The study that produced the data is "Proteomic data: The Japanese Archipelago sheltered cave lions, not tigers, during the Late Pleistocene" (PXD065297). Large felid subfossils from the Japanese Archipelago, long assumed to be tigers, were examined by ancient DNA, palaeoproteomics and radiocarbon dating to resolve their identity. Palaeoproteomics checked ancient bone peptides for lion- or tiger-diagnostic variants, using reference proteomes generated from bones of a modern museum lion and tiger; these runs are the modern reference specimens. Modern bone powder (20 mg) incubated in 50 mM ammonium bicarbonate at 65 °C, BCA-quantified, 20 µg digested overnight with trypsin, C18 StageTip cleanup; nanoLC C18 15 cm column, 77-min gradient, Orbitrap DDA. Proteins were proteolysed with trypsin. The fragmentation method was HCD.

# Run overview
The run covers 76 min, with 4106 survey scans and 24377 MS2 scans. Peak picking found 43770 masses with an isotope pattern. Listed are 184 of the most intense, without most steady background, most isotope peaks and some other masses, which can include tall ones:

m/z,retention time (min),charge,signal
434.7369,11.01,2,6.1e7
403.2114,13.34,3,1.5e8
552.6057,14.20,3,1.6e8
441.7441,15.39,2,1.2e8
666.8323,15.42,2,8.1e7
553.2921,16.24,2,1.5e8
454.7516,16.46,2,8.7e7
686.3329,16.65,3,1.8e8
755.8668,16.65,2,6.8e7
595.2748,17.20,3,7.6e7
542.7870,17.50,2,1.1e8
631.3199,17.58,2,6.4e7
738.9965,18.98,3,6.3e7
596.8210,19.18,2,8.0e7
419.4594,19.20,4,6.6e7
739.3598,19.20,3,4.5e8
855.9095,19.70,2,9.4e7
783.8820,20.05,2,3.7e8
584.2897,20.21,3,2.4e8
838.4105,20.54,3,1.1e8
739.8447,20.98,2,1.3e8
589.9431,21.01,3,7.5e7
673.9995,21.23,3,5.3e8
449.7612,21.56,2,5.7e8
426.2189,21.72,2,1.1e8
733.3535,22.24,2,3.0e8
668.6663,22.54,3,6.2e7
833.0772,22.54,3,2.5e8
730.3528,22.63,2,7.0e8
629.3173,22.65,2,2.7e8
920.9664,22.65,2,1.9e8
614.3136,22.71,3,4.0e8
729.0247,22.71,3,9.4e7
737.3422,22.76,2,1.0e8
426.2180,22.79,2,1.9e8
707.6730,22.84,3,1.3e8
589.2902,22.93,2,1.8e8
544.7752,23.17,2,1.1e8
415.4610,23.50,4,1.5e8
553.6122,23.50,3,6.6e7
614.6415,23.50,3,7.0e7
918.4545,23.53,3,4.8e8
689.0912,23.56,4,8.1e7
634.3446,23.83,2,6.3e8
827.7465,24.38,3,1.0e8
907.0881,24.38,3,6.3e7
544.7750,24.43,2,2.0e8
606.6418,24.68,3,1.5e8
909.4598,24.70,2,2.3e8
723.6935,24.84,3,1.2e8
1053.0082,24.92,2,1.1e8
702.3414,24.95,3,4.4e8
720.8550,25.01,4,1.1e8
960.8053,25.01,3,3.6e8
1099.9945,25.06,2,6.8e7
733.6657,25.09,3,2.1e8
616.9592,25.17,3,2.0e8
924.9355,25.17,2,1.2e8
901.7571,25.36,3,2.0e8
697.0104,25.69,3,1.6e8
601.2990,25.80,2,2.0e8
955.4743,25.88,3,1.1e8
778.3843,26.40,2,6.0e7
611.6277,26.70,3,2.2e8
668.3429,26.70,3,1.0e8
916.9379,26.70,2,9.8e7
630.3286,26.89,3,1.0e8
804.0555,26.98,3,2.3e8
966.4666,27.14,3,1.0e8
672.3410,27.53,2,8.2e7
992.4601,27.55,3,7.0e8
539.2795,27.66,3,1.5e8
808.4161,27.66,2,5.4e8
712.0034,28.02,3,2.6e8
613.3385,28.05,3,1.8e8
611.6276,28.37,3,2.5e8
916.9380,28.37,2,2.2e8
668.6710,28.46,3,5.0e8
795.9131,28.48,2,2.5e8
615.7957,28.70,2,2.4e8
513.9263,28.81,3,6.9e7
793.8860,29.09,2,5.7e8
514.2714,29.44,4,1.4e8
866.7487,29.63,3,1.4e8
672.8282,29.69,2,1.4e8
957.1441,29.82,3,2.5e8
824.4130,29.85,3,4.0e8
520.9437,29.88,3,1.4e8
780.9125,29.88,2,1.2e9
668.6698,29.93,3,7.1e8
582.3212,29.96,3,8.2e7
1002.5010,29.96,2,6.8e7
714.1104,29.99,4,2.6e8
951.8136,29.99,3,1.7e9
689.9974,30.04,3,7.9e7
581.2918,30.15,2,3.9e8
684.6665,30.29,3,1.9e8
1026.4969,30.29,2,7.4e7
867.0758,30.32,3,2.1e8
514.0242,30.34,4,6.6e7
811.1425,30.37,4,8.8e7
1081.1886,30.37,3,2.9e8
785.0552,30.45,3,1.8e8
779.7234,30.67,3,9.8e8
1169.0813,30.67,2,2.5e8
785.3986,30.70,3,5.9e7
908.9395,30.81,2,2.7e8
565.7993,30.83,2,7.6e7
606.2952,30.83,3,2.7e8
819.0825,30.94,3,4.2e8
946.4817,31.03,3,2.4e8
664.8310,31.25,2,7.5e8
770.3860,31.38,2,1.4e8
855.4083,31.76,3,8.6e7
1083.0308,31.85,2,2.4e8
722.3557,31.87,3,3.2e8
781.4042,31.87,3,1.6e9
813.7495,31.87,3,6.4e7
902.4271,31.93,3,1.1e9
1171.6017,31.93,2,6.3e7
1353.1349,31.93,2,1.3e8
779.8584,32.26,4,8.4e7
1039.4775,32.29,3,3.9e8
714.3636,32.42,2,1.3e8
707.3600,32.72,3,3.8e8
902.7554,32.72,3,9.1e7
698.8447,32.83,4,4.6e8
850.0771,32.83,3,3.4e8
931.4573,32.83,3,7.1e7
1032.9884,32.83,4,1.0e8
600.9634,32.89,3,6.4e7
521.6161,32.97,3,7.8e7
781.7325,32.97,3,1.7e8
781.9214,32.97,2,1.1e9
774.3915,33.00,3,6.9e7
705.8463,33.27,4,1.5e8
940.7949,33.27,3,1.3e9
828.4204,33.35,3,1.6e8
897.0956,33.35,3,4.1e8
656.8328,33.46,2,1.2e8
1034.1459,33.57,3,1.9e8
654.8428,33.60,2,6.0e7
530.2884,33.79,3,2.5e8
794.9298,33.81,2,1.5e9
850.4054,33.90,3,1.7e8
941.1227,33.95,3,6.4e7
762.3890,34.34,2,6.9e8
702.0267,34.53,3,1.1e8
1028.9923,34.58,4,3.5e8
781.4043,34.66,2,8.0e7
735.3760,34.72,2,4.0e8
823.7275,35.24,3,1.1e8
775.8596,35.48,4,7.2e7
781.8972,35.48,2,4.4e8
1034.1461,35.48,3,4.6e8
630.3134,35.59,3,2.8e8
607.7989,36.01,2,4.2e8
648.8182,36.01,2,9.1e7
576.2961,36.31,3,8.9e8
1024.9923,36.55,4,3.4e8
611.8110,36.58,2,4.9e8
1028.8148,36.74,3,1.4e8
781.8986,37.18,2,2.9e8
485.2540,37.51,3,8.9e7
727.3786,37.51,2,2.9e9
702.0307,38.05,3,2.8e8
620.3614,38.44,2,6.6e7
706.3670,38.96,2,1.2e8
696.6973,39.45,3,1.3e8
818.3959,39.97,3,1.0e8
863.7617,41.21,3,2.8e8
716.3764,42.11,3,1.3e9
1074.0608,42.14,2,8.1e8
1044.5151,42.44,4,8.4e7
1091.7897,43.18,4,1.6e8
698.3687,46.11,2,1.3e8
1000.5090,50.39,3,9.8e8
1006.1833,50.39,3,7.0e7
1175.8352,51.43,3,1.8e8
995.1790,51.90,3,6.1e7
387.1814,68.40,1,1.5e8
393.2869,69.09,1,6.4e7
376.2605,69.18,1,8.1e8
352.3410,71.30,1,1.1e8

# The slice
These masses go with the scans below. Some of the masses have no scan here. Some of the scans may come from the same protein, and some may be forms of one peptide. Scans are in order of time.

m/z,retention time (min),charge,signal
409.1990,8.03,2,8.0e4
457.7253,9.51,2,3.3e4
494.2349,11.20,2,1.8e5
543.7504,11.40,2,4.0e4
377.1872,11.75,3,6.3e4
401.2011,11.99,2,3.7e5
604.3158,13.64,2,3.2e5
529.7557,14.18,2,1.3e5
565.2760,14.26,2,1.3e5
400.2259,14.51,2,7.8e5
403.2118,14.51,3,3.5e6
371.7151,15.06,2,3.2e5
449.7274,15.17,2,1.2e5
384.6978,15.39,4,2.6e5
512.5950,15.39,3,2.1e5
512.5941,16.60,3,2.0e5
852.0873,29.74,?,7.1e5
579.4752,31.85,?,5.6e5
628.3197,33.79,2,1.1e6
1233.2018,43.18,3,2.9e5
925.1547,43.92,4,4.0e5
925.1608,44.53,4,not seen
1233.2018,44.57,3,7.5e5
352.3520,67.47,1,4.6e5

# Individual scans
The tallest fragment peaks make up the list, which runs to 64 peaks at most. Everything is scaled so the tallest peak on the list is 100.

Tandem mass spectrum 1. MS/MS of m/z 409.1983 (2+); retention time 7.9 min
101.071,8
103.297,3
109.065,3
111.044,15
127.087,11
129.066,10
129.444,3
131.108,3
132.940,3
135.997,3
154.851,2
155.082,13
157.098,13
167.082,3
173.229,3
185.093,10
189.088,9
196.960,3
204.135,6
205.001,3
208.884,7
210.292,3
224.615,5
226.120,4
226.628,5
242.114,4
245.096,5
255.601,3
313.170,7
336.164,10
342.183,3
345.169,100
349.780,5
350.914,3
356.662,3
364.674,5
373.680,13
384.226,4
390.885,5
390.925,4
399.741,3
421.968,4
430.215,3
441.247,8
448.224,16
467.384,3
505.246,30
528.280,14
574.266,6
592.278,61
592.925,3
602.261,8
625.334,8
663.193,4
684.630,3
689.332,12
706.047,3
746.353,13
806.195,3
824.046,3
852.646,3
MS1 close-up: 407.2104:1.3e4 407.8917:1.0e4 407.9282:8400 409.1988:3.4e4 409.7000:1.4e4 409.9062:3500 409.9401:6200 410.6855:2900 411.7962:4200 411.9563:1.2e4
Fragment matches:
204.135 y2 +GK
448.224 y4 +PM[Oxidation]
224.615 y4++
505.246 y5 +G
592.278 y6 +S
689.332 y7 +P
345.169 y7++
746.353 y8 +G
373.680 y8++
129.066 b2 +AG
226.120 b3 +P
384.226 y4-CH4SO
430.215 y4-H2O
441.247 y5-CH4SO
528.280 y6-CH4SO
574.266 y6-H2O
625.334 y7-CH4SO
313.170 y7-CH4SO++
336.164 y7-H2O++
364.674 y8-H2O++
101.071 a2
127.087 internal-GP-CO
155.082 internal-GP
157.098 internal-PS-CO
167.082 internal-PS-H2O
185.093 internal-PS
242.114 internal-GPS
245.096 internal-PM[Oxidation]
Peptide candidates:
- AGPSGPM[Oxidation]GK, likely, 75%
- AGPSGP[Oxidation]MGK, unlikely, 25%
The peaks do not settle the modification site.

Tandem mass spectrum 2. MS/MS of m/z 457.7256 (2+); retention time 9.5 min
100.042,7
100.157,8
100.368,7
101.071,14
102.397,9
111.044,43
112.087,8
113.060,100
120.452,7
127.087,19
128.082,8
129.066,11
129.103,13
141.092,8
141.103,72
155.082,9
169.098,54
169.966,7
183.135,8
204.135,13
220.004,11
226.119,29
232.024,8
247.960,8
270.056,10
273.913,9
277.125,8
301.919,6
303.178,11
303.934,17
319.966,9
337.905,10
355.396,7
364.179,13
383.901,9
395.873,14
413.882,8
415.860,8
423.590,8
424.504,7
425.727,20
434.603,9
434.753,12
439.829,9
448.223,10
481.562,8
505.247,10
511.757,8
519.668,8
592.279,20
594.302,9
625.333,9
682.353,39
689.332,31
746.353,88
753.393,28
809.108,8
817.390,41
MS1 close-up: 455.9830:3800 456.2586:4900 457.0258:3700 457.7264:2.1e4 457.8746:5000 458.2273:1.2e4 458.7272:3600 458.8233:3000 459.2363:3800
Fragment matches:
204.135 y2 +GK
448.223 y4 +PM[Oxidation]
505.247 y5 +G
592.279 y6 +S
689.332 y7 +P
746.353 y8 +G
817.390 y9 +A
169.098 b2 +PA
226.119 b3 +G
129.103 y1-H2O
625.333 y7-CH4SO
682.353 y8-CH4SO
753.393 y9-CH4SO
141.103 a2
425.727 parent-CH4SO++
Peptide candidates:
- PAGPSGPM[Oxidation]GK, likely, 65%
- PAGPSGP[Oxidation]MGK, unlikely, 30%
The peaks do not settle the modification site.

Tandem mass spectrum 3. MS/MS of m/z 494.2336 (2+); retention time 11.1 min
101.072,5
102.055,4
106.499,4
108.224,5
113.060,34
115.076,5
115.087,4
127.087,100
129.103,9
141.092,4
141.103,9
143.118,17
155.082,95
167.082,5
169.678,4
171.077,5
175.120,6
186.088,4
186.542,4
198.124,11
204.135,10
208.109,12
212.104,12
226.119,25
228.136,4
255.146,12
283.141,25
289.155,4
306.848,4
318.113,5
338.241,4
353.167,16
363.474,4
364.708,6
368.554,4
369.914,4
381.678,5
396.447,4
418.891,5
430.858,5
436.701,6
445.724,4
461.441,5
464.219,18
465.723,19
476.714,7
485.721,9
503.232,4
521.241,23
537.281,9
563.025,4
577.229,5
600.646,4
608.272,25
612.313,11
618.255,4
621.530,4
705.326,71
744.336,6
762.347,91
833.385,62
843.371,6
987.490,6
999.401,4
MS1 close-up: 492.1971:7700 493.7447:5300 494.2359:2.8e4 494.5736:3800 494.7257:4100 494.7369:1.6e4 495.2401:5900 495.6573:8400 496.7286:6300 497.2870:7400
Fragment matches:
204.135 y2 +GK
464.219 y4 +P[Oxidation]M[Oxidation]
521.241 y5 +G
608.272 y6 +S
705.326 y7 +P
353.167 y7++
762.347 y8 +G
381.678 y8++
833.385 y9 +A
465.723 y10++ +P
155.082 b2 +GP
226.119 b3 +A
283.141 b4 +G
129.103 y1-H2O
744.336 y8-H2O
208.109 b3-H2O
127.087 a2
198.124 a3
255.146 a4
485.721 parent-NH3++
171.077 internal-GP[Oxidation]
318.113 internal-GP[Oxidation]M[Oxidation]
Peptide candidates:
- GPAGPSGP[Oxidation]M[Oxidation]GK, probable, 90%

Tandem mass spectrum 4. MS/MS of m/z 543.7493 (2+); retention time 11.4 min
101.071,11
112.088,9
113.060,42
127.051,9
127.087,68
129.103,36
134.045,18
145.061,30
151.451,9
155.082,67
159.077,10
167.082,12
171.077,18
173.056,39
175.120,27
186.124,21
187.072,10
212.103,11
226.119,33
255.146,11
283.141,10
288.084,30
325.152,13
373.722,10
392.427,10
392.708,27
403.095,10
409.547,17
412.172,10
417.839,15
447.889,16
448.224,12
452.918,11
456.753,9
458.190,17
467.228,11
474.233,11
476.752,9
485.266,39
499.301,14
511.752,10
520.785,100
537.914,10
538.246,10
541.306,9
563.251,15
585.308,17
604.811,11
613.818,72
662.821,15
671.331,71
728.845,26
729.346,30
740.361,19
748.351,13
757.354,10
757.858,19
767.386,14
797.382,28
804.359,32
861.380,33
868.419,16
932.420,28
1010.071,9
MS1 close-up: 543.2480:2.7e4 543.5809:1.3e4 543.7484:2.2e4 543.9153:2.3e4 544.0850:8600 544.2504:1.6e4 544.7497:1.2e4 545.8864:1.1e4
Compared with scan 3, this peptide measures about 99.03 Da heavier. Shared peaks include that scan's b2, b3 and b4. Shifted by that mass: that scan's y4 to 563.251 (y5 here), y7 to 804.359 (y8 here), y8 to 861.380 (y9 here), y9 to 932.420 (y10 here).
Fragment matches:
134.045 y1 +D
563.251 y5
804.359 y8 +PSG
861.380 y9 +G
932.420 y10 +A
155.082 b2 +GP
226.119 b3 +A
283.141 b4 +G
467.228 b6 +PS
740.361 y8-CH4SO
797.382 y9-CH4SO
868.419 y10-CH4SO
127.087 a2
255.146 a4
511.752 parent-CH4SO++
Peptide candidates:
- GPAGPSGPM[Oxidation]GKD, likely, 75%
- GPAGPSGP[Oxidation]MGKD, unlikely, 25%
The peaks do not settle the modification site.

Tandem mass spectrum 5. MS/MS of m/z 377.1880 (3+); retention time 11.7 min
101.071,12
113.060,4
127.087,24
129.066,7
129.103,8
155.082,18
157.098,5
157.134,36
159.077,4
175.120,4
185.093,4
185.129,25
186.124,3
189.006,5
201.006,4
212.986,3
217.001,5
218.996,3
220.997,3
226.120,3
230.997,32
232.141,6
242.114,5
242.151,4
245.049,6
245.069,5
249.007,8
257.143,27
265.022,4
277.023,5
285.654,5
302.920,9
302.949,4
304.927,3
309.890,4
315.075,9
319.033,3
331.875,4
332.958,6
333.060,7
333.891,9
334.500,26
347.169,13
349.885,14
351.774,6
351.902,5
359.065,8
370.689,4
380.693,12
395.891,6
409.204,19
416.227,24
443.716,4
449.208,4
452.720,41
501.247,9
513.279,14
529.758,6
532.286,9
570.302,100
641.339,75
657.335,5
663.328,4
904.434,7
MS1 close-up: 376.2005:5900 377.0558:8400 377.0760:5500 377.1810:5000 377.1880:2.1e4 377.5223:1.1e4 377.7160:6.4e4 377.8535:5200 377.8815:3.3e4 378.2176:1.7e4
Fragment matches:
175.120 y1 +R
232.141 y2 +G
347.169 y3 +D
532.286 y5 +GK
663.328 y6 +M
380.693 y7++ +P
409.204 y8++ +G
904.434 y9 +S
452.720 y9++
501.247 y10++ +P
334.500 y10+++
529.758 y11++ +G
129.066 b2 +AG
226.120 b3 +P
443.716 y9-H2O++
101.071 a2
242.114 internal-GPS
Peptide candidates:
- AGPSGPMGKDGR, confident, 99%

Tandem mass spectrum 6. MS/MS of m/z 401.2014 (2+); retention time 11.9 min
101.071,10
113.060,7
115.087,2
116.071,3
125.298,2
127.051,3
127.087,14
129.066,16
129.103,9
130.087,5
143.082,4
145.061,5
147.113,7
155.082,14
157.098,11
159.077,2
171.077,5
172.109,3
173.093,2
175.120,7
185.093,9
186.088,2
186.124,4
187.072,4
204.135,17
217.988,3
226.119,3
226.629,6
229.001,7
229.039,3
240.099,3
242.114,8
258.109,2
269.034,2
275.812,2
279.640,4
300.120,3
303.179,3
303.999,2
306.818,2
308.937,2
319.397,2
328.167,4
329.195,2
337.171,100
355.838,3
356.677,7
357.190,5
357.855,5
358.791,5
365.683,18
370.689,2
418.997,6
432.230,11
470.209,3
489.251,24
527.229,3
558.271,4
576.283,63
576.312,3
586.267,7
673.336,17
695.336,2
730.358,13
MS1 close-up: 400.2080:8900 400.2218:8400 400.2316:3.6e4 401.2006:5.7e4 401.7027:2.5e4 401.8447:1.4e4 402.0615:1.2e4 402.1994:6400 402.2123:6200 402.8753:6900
Against scan 5, this peptide measures about 328.15 Da lighter. Shared peaks include that scan's b2 and b3. Shifted by that mass, divided by the ion's charge: that scan's y5 to 204.135 (y2 here), y9 to 576.283 (y6 here), y10++ to 337.171 (y7++ here), y11++ to 365.683 (y8++ here).
Fragment matches:
147.113 y1 +K
204.135 y2 +G
432.230 y4 +PM
489.251 y5 +G
576.283 y6 +S
673.336 y7 +P
337.171 y7++
730.358 y8 +G
365.683 y8++
129.066 b2 +AG
226.119 b3 +P
129.103 y1-H2O
130.087 y1-NH3
186.124 y2-H2O
558.271 y6-H2O
279.640 y6-H2O++
328.167 y7-H2O++
356.677 y8-H2O++
101.071 a2
127.051 internal-SG-H2O
127.087 internal-GP-CO
145.061 internal-SG
155.082 internal-GP
157.098 internal-PS-CO
185.093 internal-PS
242.114 internal-GPS
470.209 internal-PSGPM
527.229 internal-PSGPMG
Peptide candidates:
- AGPSGPMGK, confident, 99%

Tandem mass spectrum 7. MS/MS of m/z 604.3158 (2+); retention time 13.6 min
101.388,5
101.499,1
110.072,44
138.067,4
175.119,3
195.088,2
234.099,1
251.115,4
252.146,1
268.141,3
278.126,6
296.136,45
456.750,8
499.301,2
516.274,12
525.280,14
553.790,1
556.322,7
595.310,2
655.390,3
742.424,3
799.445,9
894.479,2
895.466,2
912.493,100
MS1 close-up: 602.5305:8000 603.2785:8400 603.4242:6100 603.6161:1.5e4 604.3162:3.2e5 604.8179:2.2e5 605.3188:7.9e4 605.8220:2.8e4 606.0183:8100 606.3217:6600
Fragment matches:
175.119 y1 +R
499.301 y5
556.322 y6 +G
655.390 y7 +V
742.424 y8 +S
799.445 y9 +G
912.493 y10 +P[Oxidation]
456.750 y10++
525.280 y11++ +H
553.790 y12++ +G
296.136 b3 +TGH
894.479 y10-H2O
895.466 y10-NH3
516.274 y11-H2O++
278.126 b3-H2O
268.141 a3
595.310 parent-H2O++
195.088 internal-GH
251.115 internal-HP[Oxidation]
110.072 immonium H
Peptide candidates:
- TGHP[Oxidation]GSVGPAGVR, probable, 90%

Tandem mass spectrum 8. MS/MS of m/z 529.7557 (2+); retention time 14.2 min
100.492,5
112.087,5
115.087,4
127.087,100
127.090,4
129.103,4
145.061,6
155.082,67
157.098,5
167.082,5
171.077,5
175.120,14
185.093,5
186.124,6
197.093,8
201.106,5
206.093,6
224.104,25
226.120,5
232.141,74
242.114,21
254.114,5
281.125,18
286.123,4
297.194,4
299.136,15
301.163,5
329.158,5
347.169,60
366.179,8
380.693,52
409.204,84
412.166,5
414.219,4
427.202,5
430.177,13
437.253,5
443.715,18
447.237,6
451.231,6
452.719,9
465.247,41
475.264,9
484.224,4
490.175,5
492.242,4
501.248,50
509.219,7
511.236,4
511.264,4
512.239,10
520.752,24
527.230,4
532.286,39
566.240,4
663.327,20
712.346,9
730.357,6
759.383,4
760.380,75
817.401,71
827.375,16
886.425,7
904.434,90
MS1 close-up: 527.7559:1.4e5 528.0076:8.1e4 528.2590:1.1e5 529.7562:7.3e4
Compared with scan 5, the neutral mass is about 71.05 Da lighter. Recurring here: scan 5's y3, y5, y6, y7++, y8++, y9, y9++ and y10++.
Fragment matches:
175.120 y1 +R
232.141 y2 +G
347.169 y3 +D
475.264 y4 +K
532.286 y5 +G
663.327 y6 +M
760.380 y7 +P
380.693 y7++
817.401 y8 +G
409.204 y8++
904.434 y9 +S
452.719 y9++
501.248 y10++ +P
155.082 b2 +GP
242.114 b3 +S
299.136 b4 +G
527.230 b6 +PM
712.346 b8 +GK
827.375 b9 +D
329.158 y3-H2O
886.425 y9-H2O
443.715 y9-H2O++
492.242 y10-H2O++
224.104 b3-H2O
281.125 b4-H2O
509.219 b6-H2O
566.240 b7-H2O
127.087 a2
520.752 parent-H2O++
145.061 internal-SG
157.098 internal-PS-CO
167.082 internal-PS-H2O
185.093 internal-PS
186.124 internal-GK
286.123 internal-GPM
414.219 internal-PMGK
112.087 immonium R-NH3
Peptide candidates:
- GPSGPMGKDGR, confident, 99%

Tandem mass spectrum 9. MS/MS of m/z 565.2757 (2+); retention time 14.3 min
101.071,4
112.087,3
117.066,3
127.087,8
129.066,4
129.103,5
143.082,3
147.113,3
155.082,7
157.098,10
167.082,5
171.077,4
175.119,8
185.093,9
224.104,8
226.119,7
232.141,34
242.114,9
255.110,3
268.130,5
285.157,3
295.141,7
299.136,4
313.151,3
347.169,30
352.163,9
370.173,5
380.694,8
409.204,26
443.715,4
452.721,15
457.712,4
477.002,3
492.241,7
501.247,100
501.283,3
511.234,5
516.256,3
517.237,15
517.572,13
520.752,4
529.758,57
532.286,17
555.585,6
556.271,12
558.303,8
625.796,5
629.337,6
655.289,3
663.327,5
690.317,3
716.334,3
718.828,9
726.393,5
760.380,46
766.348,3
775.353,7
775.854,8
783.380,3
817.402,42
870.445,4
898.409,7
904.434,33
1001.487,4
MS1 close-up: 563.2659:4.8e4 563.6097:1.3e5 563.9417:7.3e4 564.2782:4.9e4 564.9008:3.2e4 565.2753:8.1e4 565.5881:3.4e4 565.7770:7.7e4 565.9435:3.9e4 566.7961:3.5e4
The same neutral mass as scan 5, in a different charge state, but 3 min later. Shared peaks include that scan's y5, y6, y7++, y8++, y9, y9++, y10++ and y11++.
Fragment matches:
175.119 y1 +R
232.141 y2 +G
347.169 y3 +D
532.286 y5 +GK
663.327 y6 +M
760.380 y7 +P
380.694 y7++
817.402 y8 +G
409.204 y8++
904.434 y9 +S
452.721 y9++
1001.487 y10 +P
501.247 y10++
529.758 y11++ +G
129.066 b2 +AG
226.119 b3 +P
313.151 b4 +S
370.173 b5 +G
655.289 b8 +PMG
783.380 b9 +K
898.409 b10 +D
443.715 y9-H2O++
492.241 y10-H2O++
520.752 y11-H2O++
295.141 b4-H2O
352.163 b5-H2O
101.071 a2
285.157 a4
556.271 parent-H2O++
127.087 internal-GP-CO
155.082 internal-GP
157.098 internal-PS-CO
167.082 internal-PS-H2O
185.093 internal-PS
224.104 internal-GPS-H2O
242.114 internal-GPS
299.136 internal-GPSG
112.087 immonium R-NH3
Peptide candidates:
- AGPSGPMGKDGR, confident, 99%

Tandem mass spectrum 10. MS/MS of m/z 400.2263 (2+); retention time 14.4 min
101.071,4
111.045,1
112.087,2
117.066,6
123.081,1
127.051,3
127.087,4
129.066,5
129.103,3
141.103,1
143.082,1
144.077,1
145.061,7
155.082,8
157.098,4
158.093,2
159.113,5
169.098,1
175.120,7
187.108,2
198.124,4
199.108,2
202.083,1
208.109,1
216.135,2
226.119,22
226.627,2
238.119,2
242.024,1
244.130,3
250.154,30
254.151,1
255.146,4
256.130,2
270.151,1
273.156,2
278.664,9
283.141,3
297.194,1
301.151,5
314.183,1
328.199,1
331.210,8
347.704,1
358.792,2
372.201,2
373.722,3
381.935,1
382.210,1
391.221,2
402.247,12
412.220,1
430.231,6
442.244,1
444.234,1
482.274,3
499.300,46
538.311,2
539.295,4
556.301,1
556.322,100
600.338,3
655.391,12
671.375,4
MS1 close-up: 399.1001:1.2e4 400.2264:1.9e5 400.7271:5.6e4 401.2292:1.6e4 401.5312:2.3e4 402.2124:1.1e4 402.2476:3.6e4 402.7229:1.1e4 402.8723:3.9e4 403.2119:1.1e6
Against scan 7, this peptide measures about 408.18 Da lighter. The peaks in common include that scan's y1, y5, y6 and y7.
Fragment matches:
175.120 y1 +R
331.210 y3 +GV
402.247 y4 +A
499.300 y5 +P
250.154 y5++
556.322 y6 +G
278.664 y6++
655.391 y7 +V
328.199 y7++
145.061 b2 +GS
244.130 b3 +V
301.151 b4 +G
158.093 y1-NH3
314.183 y3-NH3
482.274 y5-NH3
539.295 y6-NH3
270.151 y6-NH3++
127.051 b2-H2O
226.119 b3-H2O
283.141 b4-H2O
117.066 a2
216.135 a3
273.156 a4
391.221 parent-H2O++
101.071 internal-AG-CO
127.087 internal-GP-CO
129.066 internal-AG
129.103 internal-VG-CO
141.103 internal-PA-CO
155.082 internal-GP
157.098 internal-VG
159.113 internal-SV-CO
169.098 internal-PA
187.108 internal-SV
254.151 internal-VGP
112.087 immonium R-NH3
Peptide candidates:
- GSVGPAGVR, confident, 99%

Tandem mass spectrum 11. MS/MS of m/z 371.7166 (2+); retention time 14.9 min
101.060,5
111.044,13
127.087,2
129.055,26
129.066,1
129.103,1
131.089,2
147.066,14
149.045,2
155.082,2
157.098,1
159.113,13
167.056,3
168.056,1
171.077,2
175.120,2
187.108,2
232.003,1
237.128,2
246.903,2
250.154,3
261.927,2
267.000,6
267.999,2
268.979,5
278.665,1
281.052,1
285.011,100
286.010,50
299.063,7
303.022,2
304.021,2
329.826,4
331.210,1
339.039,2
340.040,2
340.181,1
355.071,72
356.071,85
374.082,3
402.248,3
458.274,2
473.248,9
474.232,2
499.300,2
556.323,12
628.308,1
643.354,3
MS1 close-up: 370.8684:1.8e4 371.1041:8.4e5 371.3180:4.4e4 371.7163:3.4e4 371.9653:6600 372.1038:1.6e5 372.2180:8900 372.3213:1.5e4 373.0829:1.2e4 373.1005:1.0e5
Compared with scan 10, this peptide measures about 57.02 Da lighter. The peaks in common include scan 10's y1, y3, y4, y5, y5++, y6 and y6++. Shifted by that mass: scan 10's b3 to 187.108 (b2 here).
Fragment matches:
175.120 y1 +R
331.210 y3 +GV
402.248 y4 +A
499.300 y5 +P
250.154 y5++
556.323 y6 +G
278.665 y6++
187.108 b2 +SV
159.113 a2
Peptide candidates:
- SVGPAGVR, likely, 75%

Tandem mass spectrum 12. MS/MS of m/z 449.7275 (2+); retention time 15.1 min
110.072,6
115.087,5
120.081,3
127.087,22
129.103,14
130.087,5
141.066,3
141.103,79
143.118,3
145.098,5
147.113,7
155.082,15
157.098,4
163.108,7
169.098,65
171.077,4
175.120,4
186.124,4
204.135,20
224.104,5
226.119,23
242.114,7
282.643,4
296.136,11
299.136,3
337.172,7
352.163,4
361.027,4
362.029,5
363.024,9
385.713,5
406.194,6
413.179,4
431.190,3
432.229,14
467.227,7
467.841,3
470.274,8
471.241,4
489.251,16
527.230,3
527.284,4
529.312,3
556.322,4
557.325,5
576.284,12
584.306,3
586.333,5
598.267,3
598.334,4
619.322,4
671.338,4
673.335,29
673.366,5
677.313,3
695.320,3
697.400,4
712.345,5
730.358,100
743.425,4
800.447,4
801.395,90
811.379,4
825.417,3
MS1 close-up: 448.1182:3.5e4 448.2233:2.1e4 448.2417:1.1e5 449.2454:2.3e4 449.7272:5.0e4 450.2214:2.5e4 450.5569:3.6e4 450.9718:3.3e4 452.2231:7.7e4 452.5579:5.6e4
Compared with scan 6, this peptide measures about 97.05 Da heavier. Recurring here: that scan's y1, y2, y4, y5, y6, y7, y7++ and y8. Moved by the same mass: scan 6's b2 to 226.119 (b3 here).
Fragment matches:
147.113 y1 +K
204.135 y2 +G
432.229 y4 +PM
489.251 y5 +G
576.284 y6 +S
673.335 y7 +P
337.172 y7++
730.358 y8 +G
801.395 y9 +A
169.098 b2 +PA
226.119 b3 +G
467.227 b6 +PSG
695.320 b8 +PM
129.103 y1-H2O
130.087 y1-NH3
186.124 y2-H2O
712.345 y8-H2O
677.313 b8-H2O
141.103 a2
127.087 internal-GP-CO
155.082 internal-GP
224.104 internal-GPS-H2O
242.114 internal-GPS
299.136 internal-GPSG
527.230 internal-PSGPMG
Peptide candidates:
- PAGPSGPMGK, confident, 99%

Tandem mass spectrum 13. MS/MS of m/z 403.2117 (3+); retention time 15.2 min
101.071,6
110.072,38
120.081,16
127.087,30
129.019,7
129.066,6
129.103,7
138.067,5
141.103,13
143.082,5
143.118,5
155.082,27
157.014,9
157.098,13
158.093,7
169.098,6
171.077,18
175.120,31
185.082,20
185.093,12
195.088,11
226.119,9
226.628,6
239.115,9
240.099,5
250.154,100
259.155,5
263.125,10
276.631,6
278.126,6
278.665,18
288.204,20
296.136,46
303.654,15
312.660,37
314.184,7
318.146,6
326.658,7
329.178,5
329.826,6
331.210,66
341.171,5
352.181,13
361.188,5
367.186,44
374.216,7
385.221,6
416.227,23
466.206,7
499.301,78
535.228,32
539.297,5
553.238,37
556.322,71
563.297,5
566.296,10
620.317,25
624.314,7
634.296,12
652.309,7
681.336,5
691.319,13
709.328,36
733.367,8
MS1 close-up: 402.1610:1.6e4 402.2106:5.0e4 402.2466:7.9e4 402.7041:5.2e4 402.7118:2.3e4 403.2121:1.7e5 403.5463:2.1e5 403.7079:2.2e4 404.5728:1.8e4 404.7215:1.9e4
Same neutral mass as scan 7, at another charge, but 2 min later. The peaks in common include that scan's b3, y1, y5 and y6.
Fragment matches:
175.120 y1 +R
331.210 y3 +GV
499.301 y5 +PA
250.154 y5++
556.322 y6 +G
278.665 y6++
296.136 b3 +TGH
466.206 b5 +P[Oxidation]G
553.238 b6 +S
652.309 b7 +V
326.658 b7++
709.328 b8 +G
158.093 y1-NH3
314.184 y3-NH3
385.221 y4-NH3
539.297 y6-NH3
278.126 b3-H2O
535.228 b6-H2O
634.296 b7-H2O
691.319 b8-H2O
624.314 a7
681.336 a8
101.071 internal-AG-CO
127.087 internal-GP-CO
129.066 internal-AG
129.103 internal-VG-CO
141.103 internal-PA-CO
143.082 internal-P[Oxidation]G-CO
155.082 internal-GP
157.098 internal-VG
169.098 internal-PA
171.077 internal-P[Oxidation]G
195.088 internal-GH
226.119 internal-GPA
110.072 immonium H
Peptide candidates:
- TGHP[Oxidation]GSVGPAGVR, likely, 75%

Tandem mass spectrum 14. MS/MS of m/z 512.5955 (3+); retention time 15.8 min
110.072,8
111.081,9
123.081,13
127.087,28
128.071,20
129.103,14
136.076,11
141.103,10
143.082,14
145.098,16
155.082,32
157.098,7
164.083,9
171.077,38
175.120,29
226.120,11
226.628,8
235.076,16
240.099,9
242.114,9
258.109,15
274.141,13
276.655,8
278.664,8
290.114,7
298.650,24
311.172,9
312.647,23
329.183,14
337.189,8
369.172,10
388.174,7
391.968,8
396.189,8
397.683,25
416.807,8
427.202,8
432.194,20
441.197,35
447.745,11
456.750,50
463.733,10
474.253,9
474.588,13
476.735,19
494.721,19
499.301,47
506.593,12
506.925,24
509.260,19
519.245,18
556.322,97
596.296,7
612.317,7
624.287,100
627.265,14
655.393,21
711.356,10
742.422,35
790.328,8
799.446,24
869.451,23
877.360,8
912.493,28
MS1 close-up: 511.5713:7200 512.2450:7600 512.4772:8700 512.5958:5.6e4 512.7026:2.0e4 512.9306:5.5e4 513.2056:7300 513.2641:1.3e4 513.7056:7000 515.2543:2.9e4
Fragment matches:
175.120 y1 +R
499.301 y5
556.322 y6 +G
278.664 y6++
655.393 y7 +V
742.422 y8 +S
799.446 y9 +G
912.493 y10 +P[Oxidation]
456.750 y10++
474.253 y15+++
624.287 b6
312.647 b6++
369.172 b7++ +P[Oxidation]
397.683 b8++ +G
441.197 b9++ +S
519.245 b11++ +VG
447.745 y10-H2O++
432.194 b9-H2O++
596.296 a6
506.593 parent-H2O+++
506.925 parent-NH3+++
127.087 internal-GP-CO
129.103 internal-VG-CO
143.082 internal-P[Oxidation]G-CO
155.082 internal-GP
157.098 internal-VG
171.077 internal-P[Oxidation]G
226.120 internal-GPA
240.099 internal-P[Oxidation]GS-H2O
258.109 internal-P[Oxidation]GS
110.072 immonium H
474.588 y15+++ isotope
Peptide candidates:
- DGRTGHP[Oxidation]GSVGPAGVR, possible, 40%

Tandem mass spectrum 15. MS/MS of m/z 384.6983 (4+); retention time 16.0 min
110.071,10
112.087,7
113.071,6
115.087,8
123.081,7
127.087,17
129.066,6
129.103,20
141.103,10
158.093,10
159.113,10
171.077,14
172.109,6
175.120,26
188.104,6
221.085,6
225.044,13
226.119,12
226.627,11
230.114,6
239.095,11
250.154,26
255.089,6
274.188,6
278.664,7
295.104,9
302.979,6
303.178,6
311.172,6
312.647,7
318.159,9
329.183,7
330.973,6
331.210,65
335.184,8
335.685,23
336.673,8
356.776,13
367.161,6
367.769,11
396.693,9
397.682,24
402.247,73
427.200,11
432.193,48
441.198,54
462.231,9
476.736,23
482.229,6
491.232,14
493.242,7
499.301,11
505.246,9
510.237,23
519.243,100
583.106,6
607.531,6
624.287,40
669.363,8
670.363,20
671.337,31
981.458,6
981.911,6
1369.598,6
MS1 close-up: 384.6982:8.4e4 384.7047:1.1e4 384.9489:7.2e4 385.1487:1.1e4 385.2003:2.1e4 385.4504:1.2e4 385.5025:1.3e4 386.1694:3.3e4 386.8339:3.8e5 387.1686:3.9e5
Against scan 7, this peptide measures about 328.15 Da heavier. Shared peaks include that scan's y1 and y5. Shifted by that mass: that scan's b3 to 624.287 (b6 here).
Fragment matches:
175.120 y1 +R
274.188 y2 +V
331.210 y3 +G
402.247 y4 +A
499.301 y5 +P
250.154 y5++
278.664 y6++ +G
624.287 b6
312.647 b6++
397.682 b8++ +P[Oxidation]G
441.198 b9++ +S
519.243 b11++ +VG
158.093 y1-NH3
432.193 b9-H2O++
510.237 b11-H2O++
129.066 internal-AG
171.077 internal-P[Oxidation]G
226.119 internal-GPA
110.071 immonium H
112.087 immonium R-NH3
Peptide candidates:
- DGRTGHP[Oxidation]GSVGPAGVR, likely, 75%

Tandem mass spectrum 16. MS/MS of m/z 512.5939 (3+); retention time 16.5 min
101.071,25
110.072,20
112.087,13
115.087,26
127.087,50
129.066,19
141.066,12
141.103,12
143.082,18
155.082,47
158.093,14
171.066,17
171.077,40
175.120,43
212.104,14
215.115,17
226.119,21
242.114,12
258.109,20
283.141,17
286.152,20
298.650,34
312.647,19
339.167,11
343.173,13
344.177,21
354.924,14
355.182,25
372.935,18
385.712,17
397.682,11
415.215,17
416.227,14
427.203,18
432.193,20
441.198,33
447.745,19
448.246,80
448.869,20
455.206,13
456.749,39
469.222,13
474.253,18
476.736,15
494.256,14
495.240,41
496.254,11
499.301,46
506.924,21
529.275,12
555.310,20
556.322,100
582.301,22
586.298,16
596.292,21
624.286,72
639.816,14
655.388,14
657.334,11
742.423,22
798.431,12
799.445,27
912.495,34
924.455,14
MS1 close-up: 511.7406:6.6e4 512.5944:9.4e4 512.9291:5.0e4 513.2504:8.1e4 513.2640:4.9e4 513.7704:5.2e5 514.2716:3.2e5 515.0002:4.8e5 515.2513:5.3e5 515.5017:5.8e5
Fragment matches:
175.120 y1 +R
499.301 y5
556.322 y6 +G
655.388 y7 +V
742.423 y8 +S
799.445 y9 +G
912.495 y10 +P[Oxidation]
456.749 y10++
474.253 y15+++
624.286 b6
312.647 b6++
397.682 b8++ +P[Oxidation]G
441.198 b9++ +S
158.093 y1-NH3
447.745 y10-H2O++
432.193 b9-H2O++
596.292 a6
506.924 parent-NH3+++
226.119 internal-GPA
258.109 internal-P[Oxidation]GS
283.141 internal-GPAG
110.072 immonium H
112.087 immonium R-NH3
Peptide candidates:
- DGRTGHP[Oxidation]GSVGPAGVR, possible, 40%

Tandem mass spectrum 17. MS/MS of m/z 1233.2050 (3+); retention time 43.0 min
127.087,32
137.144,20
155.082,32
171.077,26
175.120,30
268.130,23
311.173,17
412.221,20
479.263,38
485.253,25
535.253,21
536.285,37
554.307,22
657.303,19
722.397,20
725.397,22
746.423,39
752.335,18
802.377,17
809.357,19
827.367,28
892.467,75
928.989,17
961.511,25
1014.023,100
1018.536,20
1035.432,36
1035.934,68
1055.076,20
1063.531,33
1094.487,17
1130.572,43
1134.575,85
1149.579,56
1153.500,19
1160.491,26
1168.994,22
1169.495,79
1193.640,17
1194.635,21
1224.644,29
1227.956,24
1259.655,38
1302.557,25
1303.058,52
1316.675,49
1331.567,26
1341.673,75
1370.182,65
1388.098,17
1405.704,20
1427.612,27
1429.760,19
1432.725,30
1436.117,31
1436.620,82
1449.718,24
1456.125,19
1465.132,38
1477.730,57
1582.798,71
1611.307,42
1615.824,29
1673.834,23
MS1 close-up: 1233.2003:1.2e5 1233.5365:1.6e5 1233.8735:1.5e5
Fragment matches:
175.120 y1 +R
485.253 y3 +FY
657.303 y5 +GD
1153.500 y9
1035.432 y19++
1168.994 y22++ +P[Oxidation]PG
1302.557 y25++ +PP[Oxidation]G
1436.117 y28++ +P[Oxidation]PG
827.367 b10
1094.487 b13 +P[Oxidation]PG
1160.491 y22-NH3++
1427.612 y28-NH3++
1456.125 y29-NH3++
752.335 b9-H2O
809.357 b10-H2O
1035.934 y19++ isotope
1303.058 y25++ isotope
1436.620 y28++ isotope
Peptide candidates:
- GSQGSQGPAGP[Oxidation]PGPP[Oxidation]GP[Oxidation]PGP[Oxidation]P[Oxidation]GPSGGGYDFGYEGDFYR, unlikely, 10%
- GSQGSQGPAGPP[Oxidation]GP[Oxidation]PGP[Oxidation]PGP[Oxidation]P[Oxidation]GPSGGGYDFGYEGDFYR, unlikely, 10%
- GSQGSQGPAGP[Oxidation]PGP[Oxidation]PGPP[Oxidation]GP[Oxidation]P[Oxidation]GPSGGGYDFGYEGDFYR, unlikely, 10%
The peaks do not settle the modification site.

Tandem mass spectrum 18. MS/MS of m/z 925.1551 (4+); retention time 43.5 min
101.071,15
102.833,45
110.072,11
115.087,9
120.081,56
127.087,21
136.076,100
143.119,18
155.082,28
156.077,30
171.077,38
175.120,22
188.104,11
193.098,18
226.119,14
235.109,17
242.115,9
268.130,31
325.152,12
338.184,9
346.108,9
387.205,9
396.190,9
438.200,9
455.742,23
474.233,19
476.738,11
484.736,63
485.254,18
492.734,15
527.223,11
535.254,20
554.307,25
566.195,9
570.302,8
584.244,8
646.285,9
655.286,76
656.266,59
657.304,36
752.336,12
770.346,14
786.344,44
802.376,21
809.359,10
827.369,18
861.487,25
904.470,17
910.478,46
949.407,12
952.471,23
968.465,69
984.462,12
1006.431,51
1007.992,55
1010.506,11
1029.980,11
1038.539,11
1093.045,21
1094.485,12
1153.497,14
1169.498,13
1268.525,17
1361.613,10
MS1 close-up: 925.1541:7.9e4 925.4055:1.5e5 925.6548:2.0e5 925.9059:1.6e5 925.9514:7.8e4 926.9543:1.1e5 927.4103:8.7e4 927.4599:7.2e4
Fragment matches:
175.120 y1 +R
338.184 y2 +Y
485.254 y3 +F
657.304 y5 +GD
786.344 y6 +E
949.407 y7 +Y
1006.431 y8 +G
1153.497 y9 +F
1268.525 y10 +D
770.346 b9
827.369 b10 +G
1094.485 b13 +PP[Oxidation]G
1361.613 b16 +P[Oxidation]PG
527.223 b6-H2O
584.244 b7-H2O
752.336 b9-H2O
809.359 b10-H2O
226.119 internal-GPA
242.115 internal-GPS
268.130 internal-GPP[Oxidation]
325.152 internal-GPP[Oxidation]G
438.200 internal-P[Oxidation]GP[Oxidation]PG
535.254 internal-PP[Oxidation]GP[Oxidation]PG
101.071 immonium Q
120.081 immonium F
136.076 immonium Y
Peptide candidates:
- GSQGSQGPAGPP[Oxidation]GP[Oxidation]PGP[Oxidation]PGP[Oxidation]P[Oxidation]GPSGGGYDFGYEGDFYR, unlikely, 5%
- GSQGSQGPAGP[Oxidation]PGP[Oxidation]PGPP[Oxidation]GP[Oxidation]P[Oxidation]GPSGGGYDFGYEGDFYR, unlikely, 5%
- GSQGSQGPAGP[Oxidation]PGPP[Oxidation]GP[Oxidation]PGP[Oxidation]P[Oxidation]GPSGGGYDFGYEGDFYR, unlikely, 5%
- GSQGSQGPAGP[Oxidation]PGP[Oxidation]PGP[Oxidation]P[Oxidation]GPP[Oxidation]GPSGGGYDFGYEGDFYR, unlikely, 5%
The peaks do not settle the modification site.

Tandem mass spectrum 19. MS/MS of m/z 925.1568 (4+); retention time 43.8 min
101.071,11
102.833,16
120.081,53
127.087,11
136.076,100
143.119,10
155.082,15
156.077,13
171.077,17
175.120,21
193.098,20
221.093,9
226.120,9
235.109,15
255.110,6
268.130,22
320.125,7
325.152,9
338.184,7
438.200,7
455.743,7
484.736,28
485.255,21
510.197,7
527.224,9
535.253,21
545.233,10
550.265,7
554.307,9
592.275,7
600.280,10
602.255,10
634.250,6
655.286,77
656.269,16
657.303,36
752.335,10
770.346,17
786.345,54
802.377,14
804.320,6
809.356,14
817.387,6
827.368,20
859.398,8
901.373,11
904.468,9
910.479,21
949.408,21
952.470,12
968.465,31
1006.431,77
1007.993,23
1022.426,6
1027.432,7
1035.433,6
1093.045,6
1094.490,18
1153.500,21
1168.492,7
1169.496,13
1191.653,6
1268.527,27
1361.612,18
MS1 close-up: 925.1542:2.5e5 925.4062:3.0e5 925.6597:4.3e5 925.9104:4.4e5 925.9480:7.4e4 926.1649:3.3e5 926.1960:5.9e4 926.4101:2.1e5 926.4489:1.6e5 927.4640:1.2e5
Fragment matches:
175.120 y1 +R
338.184 y2 +Y
485.255 y3 +F
600.280 y4 +D
657.303 y5 +G
786.345 y6 +E
949.408 y7 +Y
1006.431 y8 +G
1153.500 y9 +F
1268.527 y10 +D
1035.433 y19++
545.233 b6
602.255 b7 +G
770.346 b9 +PA
827.368 b10 +G
1094.490 b13 +PP[Oxidation]G
1361.612 b16 +PP[Oxidation]G
255.110 b3-H2O
527.224 b6-H2O
752.335 b9-H2O
809.356 b10-H2O
127.087 internal-GP-CO
155.082 internal-GP
171.077 internal-P[Oxidation]G
193.098 internal-GY-CO
221.093 internal-GY
226.120 internal-GPA
268.130 internal-GPP[Oxidation]
320.125 internal-DFG
325.152 internal-GPP[Oxidation]G
438.200 internal-P[Oxidation]GPP[Oxidation]G
535.253 internal-PP[Oxidation]GPP[Oxidation]G
101.071 immonium Q
120.081 immonium F
136.076 immonium Y
Peptide candidates:
- GSQGSQGPAGPP[Oxidation]GPP[Oxidation]GP[Oxidation]PGP[Oxidation]P[Oxidation]GPSGGGYDFGYEGDFYR, unlikely, 15%
- GSQGSQGPAGP[Oxidation]PGPP[Oxidation]GPP[Oxidation]GP[Oxidation]P[Oxidation]GPSGGGYDFGYEGDFYR, unlikely, 15%
- GSQGSQGPAGP[Oxidation]PGPP[Oxidation]GP[Oxidation]P[Oxidation]GPP[Oxidation]GPSGGGYDFGYEGDFYR, unlikely, 10%
The peaks do not settle the modification site.

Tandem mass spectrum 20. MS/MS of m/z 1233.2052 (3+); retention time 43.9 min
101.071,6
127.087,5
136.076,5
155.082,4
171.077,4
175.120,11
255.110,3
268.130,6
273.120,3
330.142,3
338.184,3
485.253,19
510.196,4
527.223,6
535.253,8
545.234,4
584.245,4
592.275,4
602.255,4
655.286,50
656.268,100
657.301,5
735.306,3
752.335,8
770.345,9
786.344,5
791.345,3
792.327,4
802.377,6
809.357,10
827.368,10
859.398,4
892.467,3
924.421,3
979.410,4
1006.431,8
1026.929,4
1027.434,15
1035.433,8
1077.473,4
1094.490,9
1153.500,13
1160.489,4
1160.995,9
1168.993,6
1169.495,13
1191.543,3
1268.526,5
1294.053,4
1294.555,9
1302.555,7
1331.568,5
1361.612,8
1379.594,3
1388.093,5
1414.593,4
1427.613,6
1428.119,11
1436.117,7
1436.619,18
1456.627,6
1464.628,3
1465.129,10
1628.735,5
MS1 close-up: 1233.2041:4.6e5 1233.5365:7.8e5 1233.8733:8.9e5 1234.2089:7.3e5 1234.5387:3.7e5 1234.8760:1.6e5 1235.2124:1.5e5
Fragment matches:
175.120 y1 +R
338.184 y2 +Y
485.253 y3 +F
657.301 y5 +GD
786.344 y6 +E
1006.431 y8 +GY
1153.500 y9 +F
1268.526 y10 +D
1035.433 y19++
1168.993 y22++ +P[Oxidation]PG
1302.555 y25++ +PP[Oxidation]G
1436.117 y28++ +PP[Oxidation]G
1464.628 y29++ +G
273.120 b3 +GSQ
330.142 b4 +G
545.234 b6 +SQ
602.255 b7 +G
770.345 b9 +PA
827.368 b10 +G
924.421 b11 +P
1094.490 b13 +P[Oxidation]G
1191.543 b14 +P
1361.612 b16 +P[Oxidation]G
1628.735 b19 +P[Oxidation]PG
1026.929 y19-NH3++
1160.489 y22-NH3++
1294.053 y25-NH3++
1427.613 y28-NH3++
255.110 b3-H2O
527.223 b6-H2O
584.245 b7-H2O
752.335 b9-H2O
809.357 b10-H2O
1077.473 b13-NH3
127.087 internal-GP-CO
155.082 internal-GP
171.077 internal-P[Oxidation]G
268.130 internal-GPP[Oxidation]
535.253 internal-PP[Oxidation]GPP[Oxidation]G
101.071 immonium Q
136.076 immonium Y
1160.995 y22-NH3++ isotope
1169.495 y22++ isotope
1294.555 y25-NH3++ isotope
1428.119 y28-NH3++ isotope
1436.619 y28++ isotope
Peptide candidates:
- GSQGSQGPAGPP[Oxidation]GPP[Oxidation]GP[Oxidation]PGP[Oxidation]P[Oxidation]GPSGGGYDFGYEGDFYR, unlikely, 35%
- GSQGSQGPAGP[Oxidation]PGPP[Oxidation]GPP[Oxidation]GP[Oxidation]P[Oxidation]GPSGGGYDFGYEGDFYR, unlikely, 25%
- GSQGSQGPAGP[Oxidation]PGPP[Oxidation]GP[Oxidation]P[Oxidation]GPP[Oxidation]GPSGGGYDFGYEGDFYR, unlikely, 10%
The peaks do not settle the modification site.

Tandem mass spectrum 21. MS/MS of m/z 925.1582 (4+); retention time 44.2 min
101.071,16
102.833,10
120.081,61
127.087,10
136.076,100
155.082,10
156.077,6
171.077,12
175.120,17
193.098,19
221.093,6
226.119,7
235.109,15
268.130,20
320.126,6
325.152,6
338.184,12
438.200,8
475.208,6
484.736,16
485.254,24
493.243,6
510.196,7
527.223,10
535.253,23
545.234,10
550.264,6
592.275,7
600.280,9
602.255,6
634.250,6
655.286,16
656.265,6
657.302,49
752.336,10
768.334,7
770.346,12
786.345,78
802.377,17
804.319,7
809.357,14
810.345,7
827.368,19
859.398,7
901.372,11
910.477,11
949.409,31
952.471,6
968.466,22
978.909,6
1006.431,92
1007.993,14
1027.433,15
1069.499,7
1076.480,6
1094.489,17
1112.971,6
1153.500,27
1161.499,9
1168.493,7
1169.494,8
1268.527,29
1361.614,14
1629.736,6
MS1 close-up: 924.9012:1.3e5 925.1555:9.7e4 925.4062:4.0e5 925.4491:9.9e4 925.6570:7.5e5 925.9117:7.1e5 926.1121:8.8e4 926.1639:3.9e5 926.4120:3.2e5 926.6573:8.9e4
Fragment matches:
175.120 y1 +R
338.184 y2 +Y
485.254 y3 +F
600.280 y4 +D
657.302 y5 +G
786.345 y6 +E
949.409 y7 +Y
475.208 y7++
1006.431 y8 +G
1153.500 y9 +F
1268.527 y10 +D
978.909 y18++
1027.433 y19++ +P
545.234 b6
602.255 b7 +G
770.346 b9 +PA
827.368 b10 +G
1094.489 b13 +PP[Oxidation]G
768.334 y6-H2O
527.223 b6-H2O
752.336 b9-H2O
809.357 b10-H2O
810.345 b10-NH3
1076.480 b13-H2O
127.087 internal-GP-CO
155.082 internal-GP
171.077 internal-P[Oxidation]G
193.098 internal-GY-CO
221.093 internal-GY
226.119 internal-GPA
268.130 internal-GPP[Oxidation]
320.126 internal-DFG
325.152 internal-GPP[Oxidation]G
438.200 internal-P[Oxidation]GPP[Oxidation]G
493.243 internal-PAGPP[Oxidation]G
535.253 internal-P[Oxidation]GPP[Oxidation]GP
101.071 immonium Q
120.081 immonium F
136.076 immonium Y
Peptide candidates:
- GSQGSQGPAGPP[Oxidation]GP[Oxidation]P[Oxidation]GPP[Oxidation]GPP[Oxidation]GPSGGGYDFGYEGDFYR, unlikely, 35%

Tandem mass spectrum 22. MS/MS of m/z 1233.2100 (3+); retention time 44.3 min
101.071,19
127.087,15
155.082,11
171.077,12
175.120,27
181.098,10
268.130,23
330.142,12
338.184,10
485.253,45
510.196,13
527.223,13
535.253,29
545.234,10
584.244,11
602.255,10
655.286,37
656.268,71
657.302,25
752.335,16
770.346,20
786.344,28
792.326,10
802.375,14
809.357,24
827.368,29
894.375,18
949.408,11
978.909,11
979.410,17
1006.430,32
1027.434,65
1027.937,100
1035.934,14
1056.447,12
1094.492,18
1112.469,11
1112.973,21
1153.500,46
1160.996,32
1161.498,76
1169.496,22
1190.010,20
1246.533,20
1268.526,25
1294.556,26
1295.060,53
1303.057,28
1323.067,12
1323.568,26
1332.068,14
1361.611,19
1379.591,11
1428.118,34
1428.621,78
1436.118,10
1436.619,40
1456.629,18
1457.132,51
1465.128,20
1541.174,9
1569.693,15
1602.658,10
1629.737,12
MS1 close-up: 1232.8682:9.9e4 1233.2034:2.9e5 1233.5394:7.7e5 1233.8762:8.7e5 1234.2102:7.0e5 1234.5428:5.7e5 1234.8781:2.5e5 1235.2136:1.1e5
Fragment matches:
175.120 y1 +R
338.184 y2 +Y
485.253 y3 +F
657.302 y5 +GD
786.344 y6 +E
949.408 y7 +Y
1006.430 y8 +G
1153.500 y9 +F
1268.526 y10 +D
1602.658 y14
978.909 y18++
1112.469 y21++ +PGP[Oxidation]
1160.996 y22++ +P
1294.556 y25++ +PP[Oxidation]G
1323.067 y26++ +G
1379.591 y27++ +P[Oxidation]
1436.118 y28++ +P[Oxidation]
330.142 b4
545.234 b6 +SQ
602.255 b7 +G
770.346 b9 +PA
827.368 b10 +G
527.223 b6-H2O
584.244 b7-H2O
752.335 b9-H2O
809.357 b10-H2O
268.130 internal-P[Oxidation]GP
535.253 internal-P[Oxidation]GPP[Oxidation]GP
101.071 immonium Q
979.410 y18++ isotope
1112.973 y21++ isotope
1161.498 y22++ isotope
1295.060 y25++ isotope
1323.568 y26++ isotope
Peptide candidates:
- GSQGSQGPAGP[Oxidation]P[Oxidation]GPP[Oxidation]GPPGP[Oxidation]P[Oxidation]GPSGGGYDFGYEGDFYR, unlikely, 20%
- GSQGSQGPAGPP[Oxidation]GPP[Oxidation]GPP[Oxidation]GP[Oxidation]P[Oxidation]GPSGGGYDFGYEGDFYR, unlikely, 10%
- GSQGSQGPAGPP[Oxidation]GP[Oxidation]P[Oxidation]GPPGP[Oxidation]P[Oxidation]GPSGGGYDFGYEGDFYR, unlikely, 5%
- GSQGSQGPAGPP[Oxidation]GPP[Oxidation]GP[Oxidation]PGP[Oxidation]P[Oxidation]GPSGGGYDFGYEGDFYR, unlikely, 5%
The peaks do not settle the modification site.

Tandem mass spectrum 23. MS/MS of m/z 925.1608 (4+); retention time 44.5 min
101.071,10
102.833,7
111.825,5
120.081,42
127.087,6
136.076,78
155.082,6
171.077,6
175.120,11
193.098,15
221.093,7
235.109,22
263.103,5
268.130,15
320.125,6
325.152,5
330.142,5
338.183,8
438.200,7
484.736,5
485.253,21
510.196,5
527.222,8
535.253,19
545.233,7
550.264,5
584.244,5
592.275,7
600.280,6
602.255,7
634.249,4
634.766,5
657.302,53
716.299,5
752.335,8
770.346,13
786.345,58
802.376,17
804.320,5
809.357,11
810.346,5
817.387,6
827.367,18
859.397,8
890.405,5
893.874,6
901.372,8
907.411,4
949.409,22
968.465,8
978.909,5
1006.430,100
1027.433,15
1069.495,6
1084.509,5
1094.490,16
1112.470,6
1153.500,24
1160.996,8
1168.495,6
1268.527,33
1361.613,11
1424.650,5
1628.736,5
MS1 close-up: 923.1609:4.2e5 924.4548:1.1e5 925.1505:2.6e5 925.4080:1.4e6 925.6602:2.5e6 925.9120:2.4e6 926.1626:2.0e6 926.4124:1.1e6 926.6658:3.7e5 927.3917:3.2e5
Fragment matches:
175.120 y1 +R
338.183 y2 +Y
485.253 y3 +F
600.280 y4 +D
657.302 y5 +G
786.345 y6 +E
949.409 y7 +Y
1006.430 y8 +G
1153.500 y9 +F
1268.527 y10 +D
634.766 y10++
716.299 y11++ +Y
893.874 y16++
978.909 y18++ +P[Oxidation]G
1027.433 y19++ +P
1112.470 y21++ +P[Oxidation]G
330.142 b4
545.233 b6 +SQ
602.255 b7 +G
770.346 b9 +PA
827.367 b10 +G
1094.490 b13 +PP[Oxidation]G
1361.613 b16 +PP[Oxidation]G
527.222 b6-H2O
584.244 b7-H2O
752.335 b9-H2O
809.357 b10-H2O
810.346 b10-NH3
127.087 internal-GP-CO
155.082 internal-GP
171.077 internal-P[Oxidation]G
193.098 internal-GY-CO
221.093 internal-GY
235.109 internal-DF-CO
263.103 internal-DF
268.130 internal-GPP[Oxidation]
320.125 internal-DFG
325.152 internal-GPP[Oxidation]G
438.200 internal-P[Oxidation]GPP[Oxidation]G
535.253 internal-PP[Oxidation]GPP[Oxidation]G
101.071 immonium Q
120.081 immonium F
136.076 immonium Y
Peptide candidates:
- GSQGSQGPAGPP[Oxidation]GPP[Oxidation]GP[Oxidation]P[Oxidation]GPP[Oxidation]GPSGGGYDFGYEGDFYR, unlikely, 20%
- GSQGSQGPAGPP[Oxidation]GP[Oxidation]P[Oxidation]GPP[Oxidation]GPP[Oxidation]GPSGGGYDFGYEGDFYR, unlikely, 15%
The peaks do not settle the modification site.

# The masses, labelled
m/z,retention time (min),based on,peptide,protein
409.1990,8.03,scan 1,AGPSGPM[Oxidation]GK (site uncertain),COL1A2
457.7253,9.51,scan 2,PAGPSGPM[Oxidation]GK (site uncertain),COL1A2
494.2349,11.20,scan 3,GPAGPSGP[Oxidation]M[Oxidation]GK,COL1A2
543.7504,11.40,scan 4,GPAGPSGPM[Oxidation]GKD (site uncertain),COL1A2
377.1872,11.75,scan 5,AGPSGPMGKDGR,COL1A2
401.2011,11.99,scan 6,AGPSGPMGK,COL1A2
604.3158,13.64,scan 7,TGHP[Oxidation]GSVGPAGVR,COL1A2
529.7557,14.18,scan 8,GPSGPMGKDGR,COL1A2
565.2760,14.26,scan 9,AGPSGPMGKDGR,COL1A2
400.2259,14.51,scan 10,GSVGPAGVR,COL1A2
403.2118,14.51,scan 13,TGHP[Oxidation]GSVGPAGVR (uncertain),"COL1A2, if the peptide is right"
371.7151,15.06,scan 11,SVGPAGVR (uncertain),"COL1A2, if the peptide is right"
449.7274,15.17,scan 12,PAGPSGPMGK,COL1A2
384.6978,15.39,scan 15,DGRTGHP[Oxidation]GSVGPAGVR (uncertain),"COL1A2, if the peptide is right"
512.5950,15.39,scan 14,DGRTGHP[Oxidation]GSVGPAGVR (only a guess),"COL1A2, if the peptide is right"
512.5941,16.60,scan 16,DGRTGHP[Oxidation]GSVGPAGVR (only a guess),"COL1A2, if the peptide is right"
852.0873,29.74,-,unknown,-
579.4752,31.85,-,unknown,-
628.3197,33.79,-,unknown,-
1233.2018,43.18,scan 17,GSQGSQGPAGP[Oxidation]PGPP[Oxidation]GP[Oxidation]PGP[Oxidation]P[Oxidation]GPSGGGYDFGYEGDFYR (only a guess),"COL1A2, if the peptide is right"
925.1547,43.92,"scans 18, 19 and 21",GSQGSQGPAGPP[Oxidation]GP[Oxidation]P[Oxidation]GPP[Oxidation]GPP[Oxidation]GPSGGGYDFGYEGDFYR (only a guess),"COL1A2, if the peptide is right"
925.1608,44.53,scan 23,GSQGSQGPAGPP[Oxidation]GPP[Oxidation]GP[Oxidation]P[Oxidation]GPP[Oxidation]GPSGGGYDFGYEGDFYR (only a guess),"COL1A2, if the peptide is right"
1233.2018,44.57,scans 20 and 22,GSQGSQGPAGPP[Oxidation]GPP[Oxidation]GP[Oxidation]PGP[Oxidation]P[Oxidation]GPSGGGYDFGYEGDFYR (only a guess),"COL1A2, if the peptide is right"
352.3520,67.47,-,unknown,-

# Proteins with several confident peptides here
- Scans 1, 2, 3, 4, 5, 6, 7, 8, 9, 10 and 12: 8 peptides of Collagen type I alpha 2 chain (COL1A2, A0A8C8XMR9, Panthera leo). These scans cover residues 1055-1081 of its 1367 residues. Scans 11, 13, 14, 15, 16, 17, 18, 19, 20, 21, 22 and 23 may belong here too.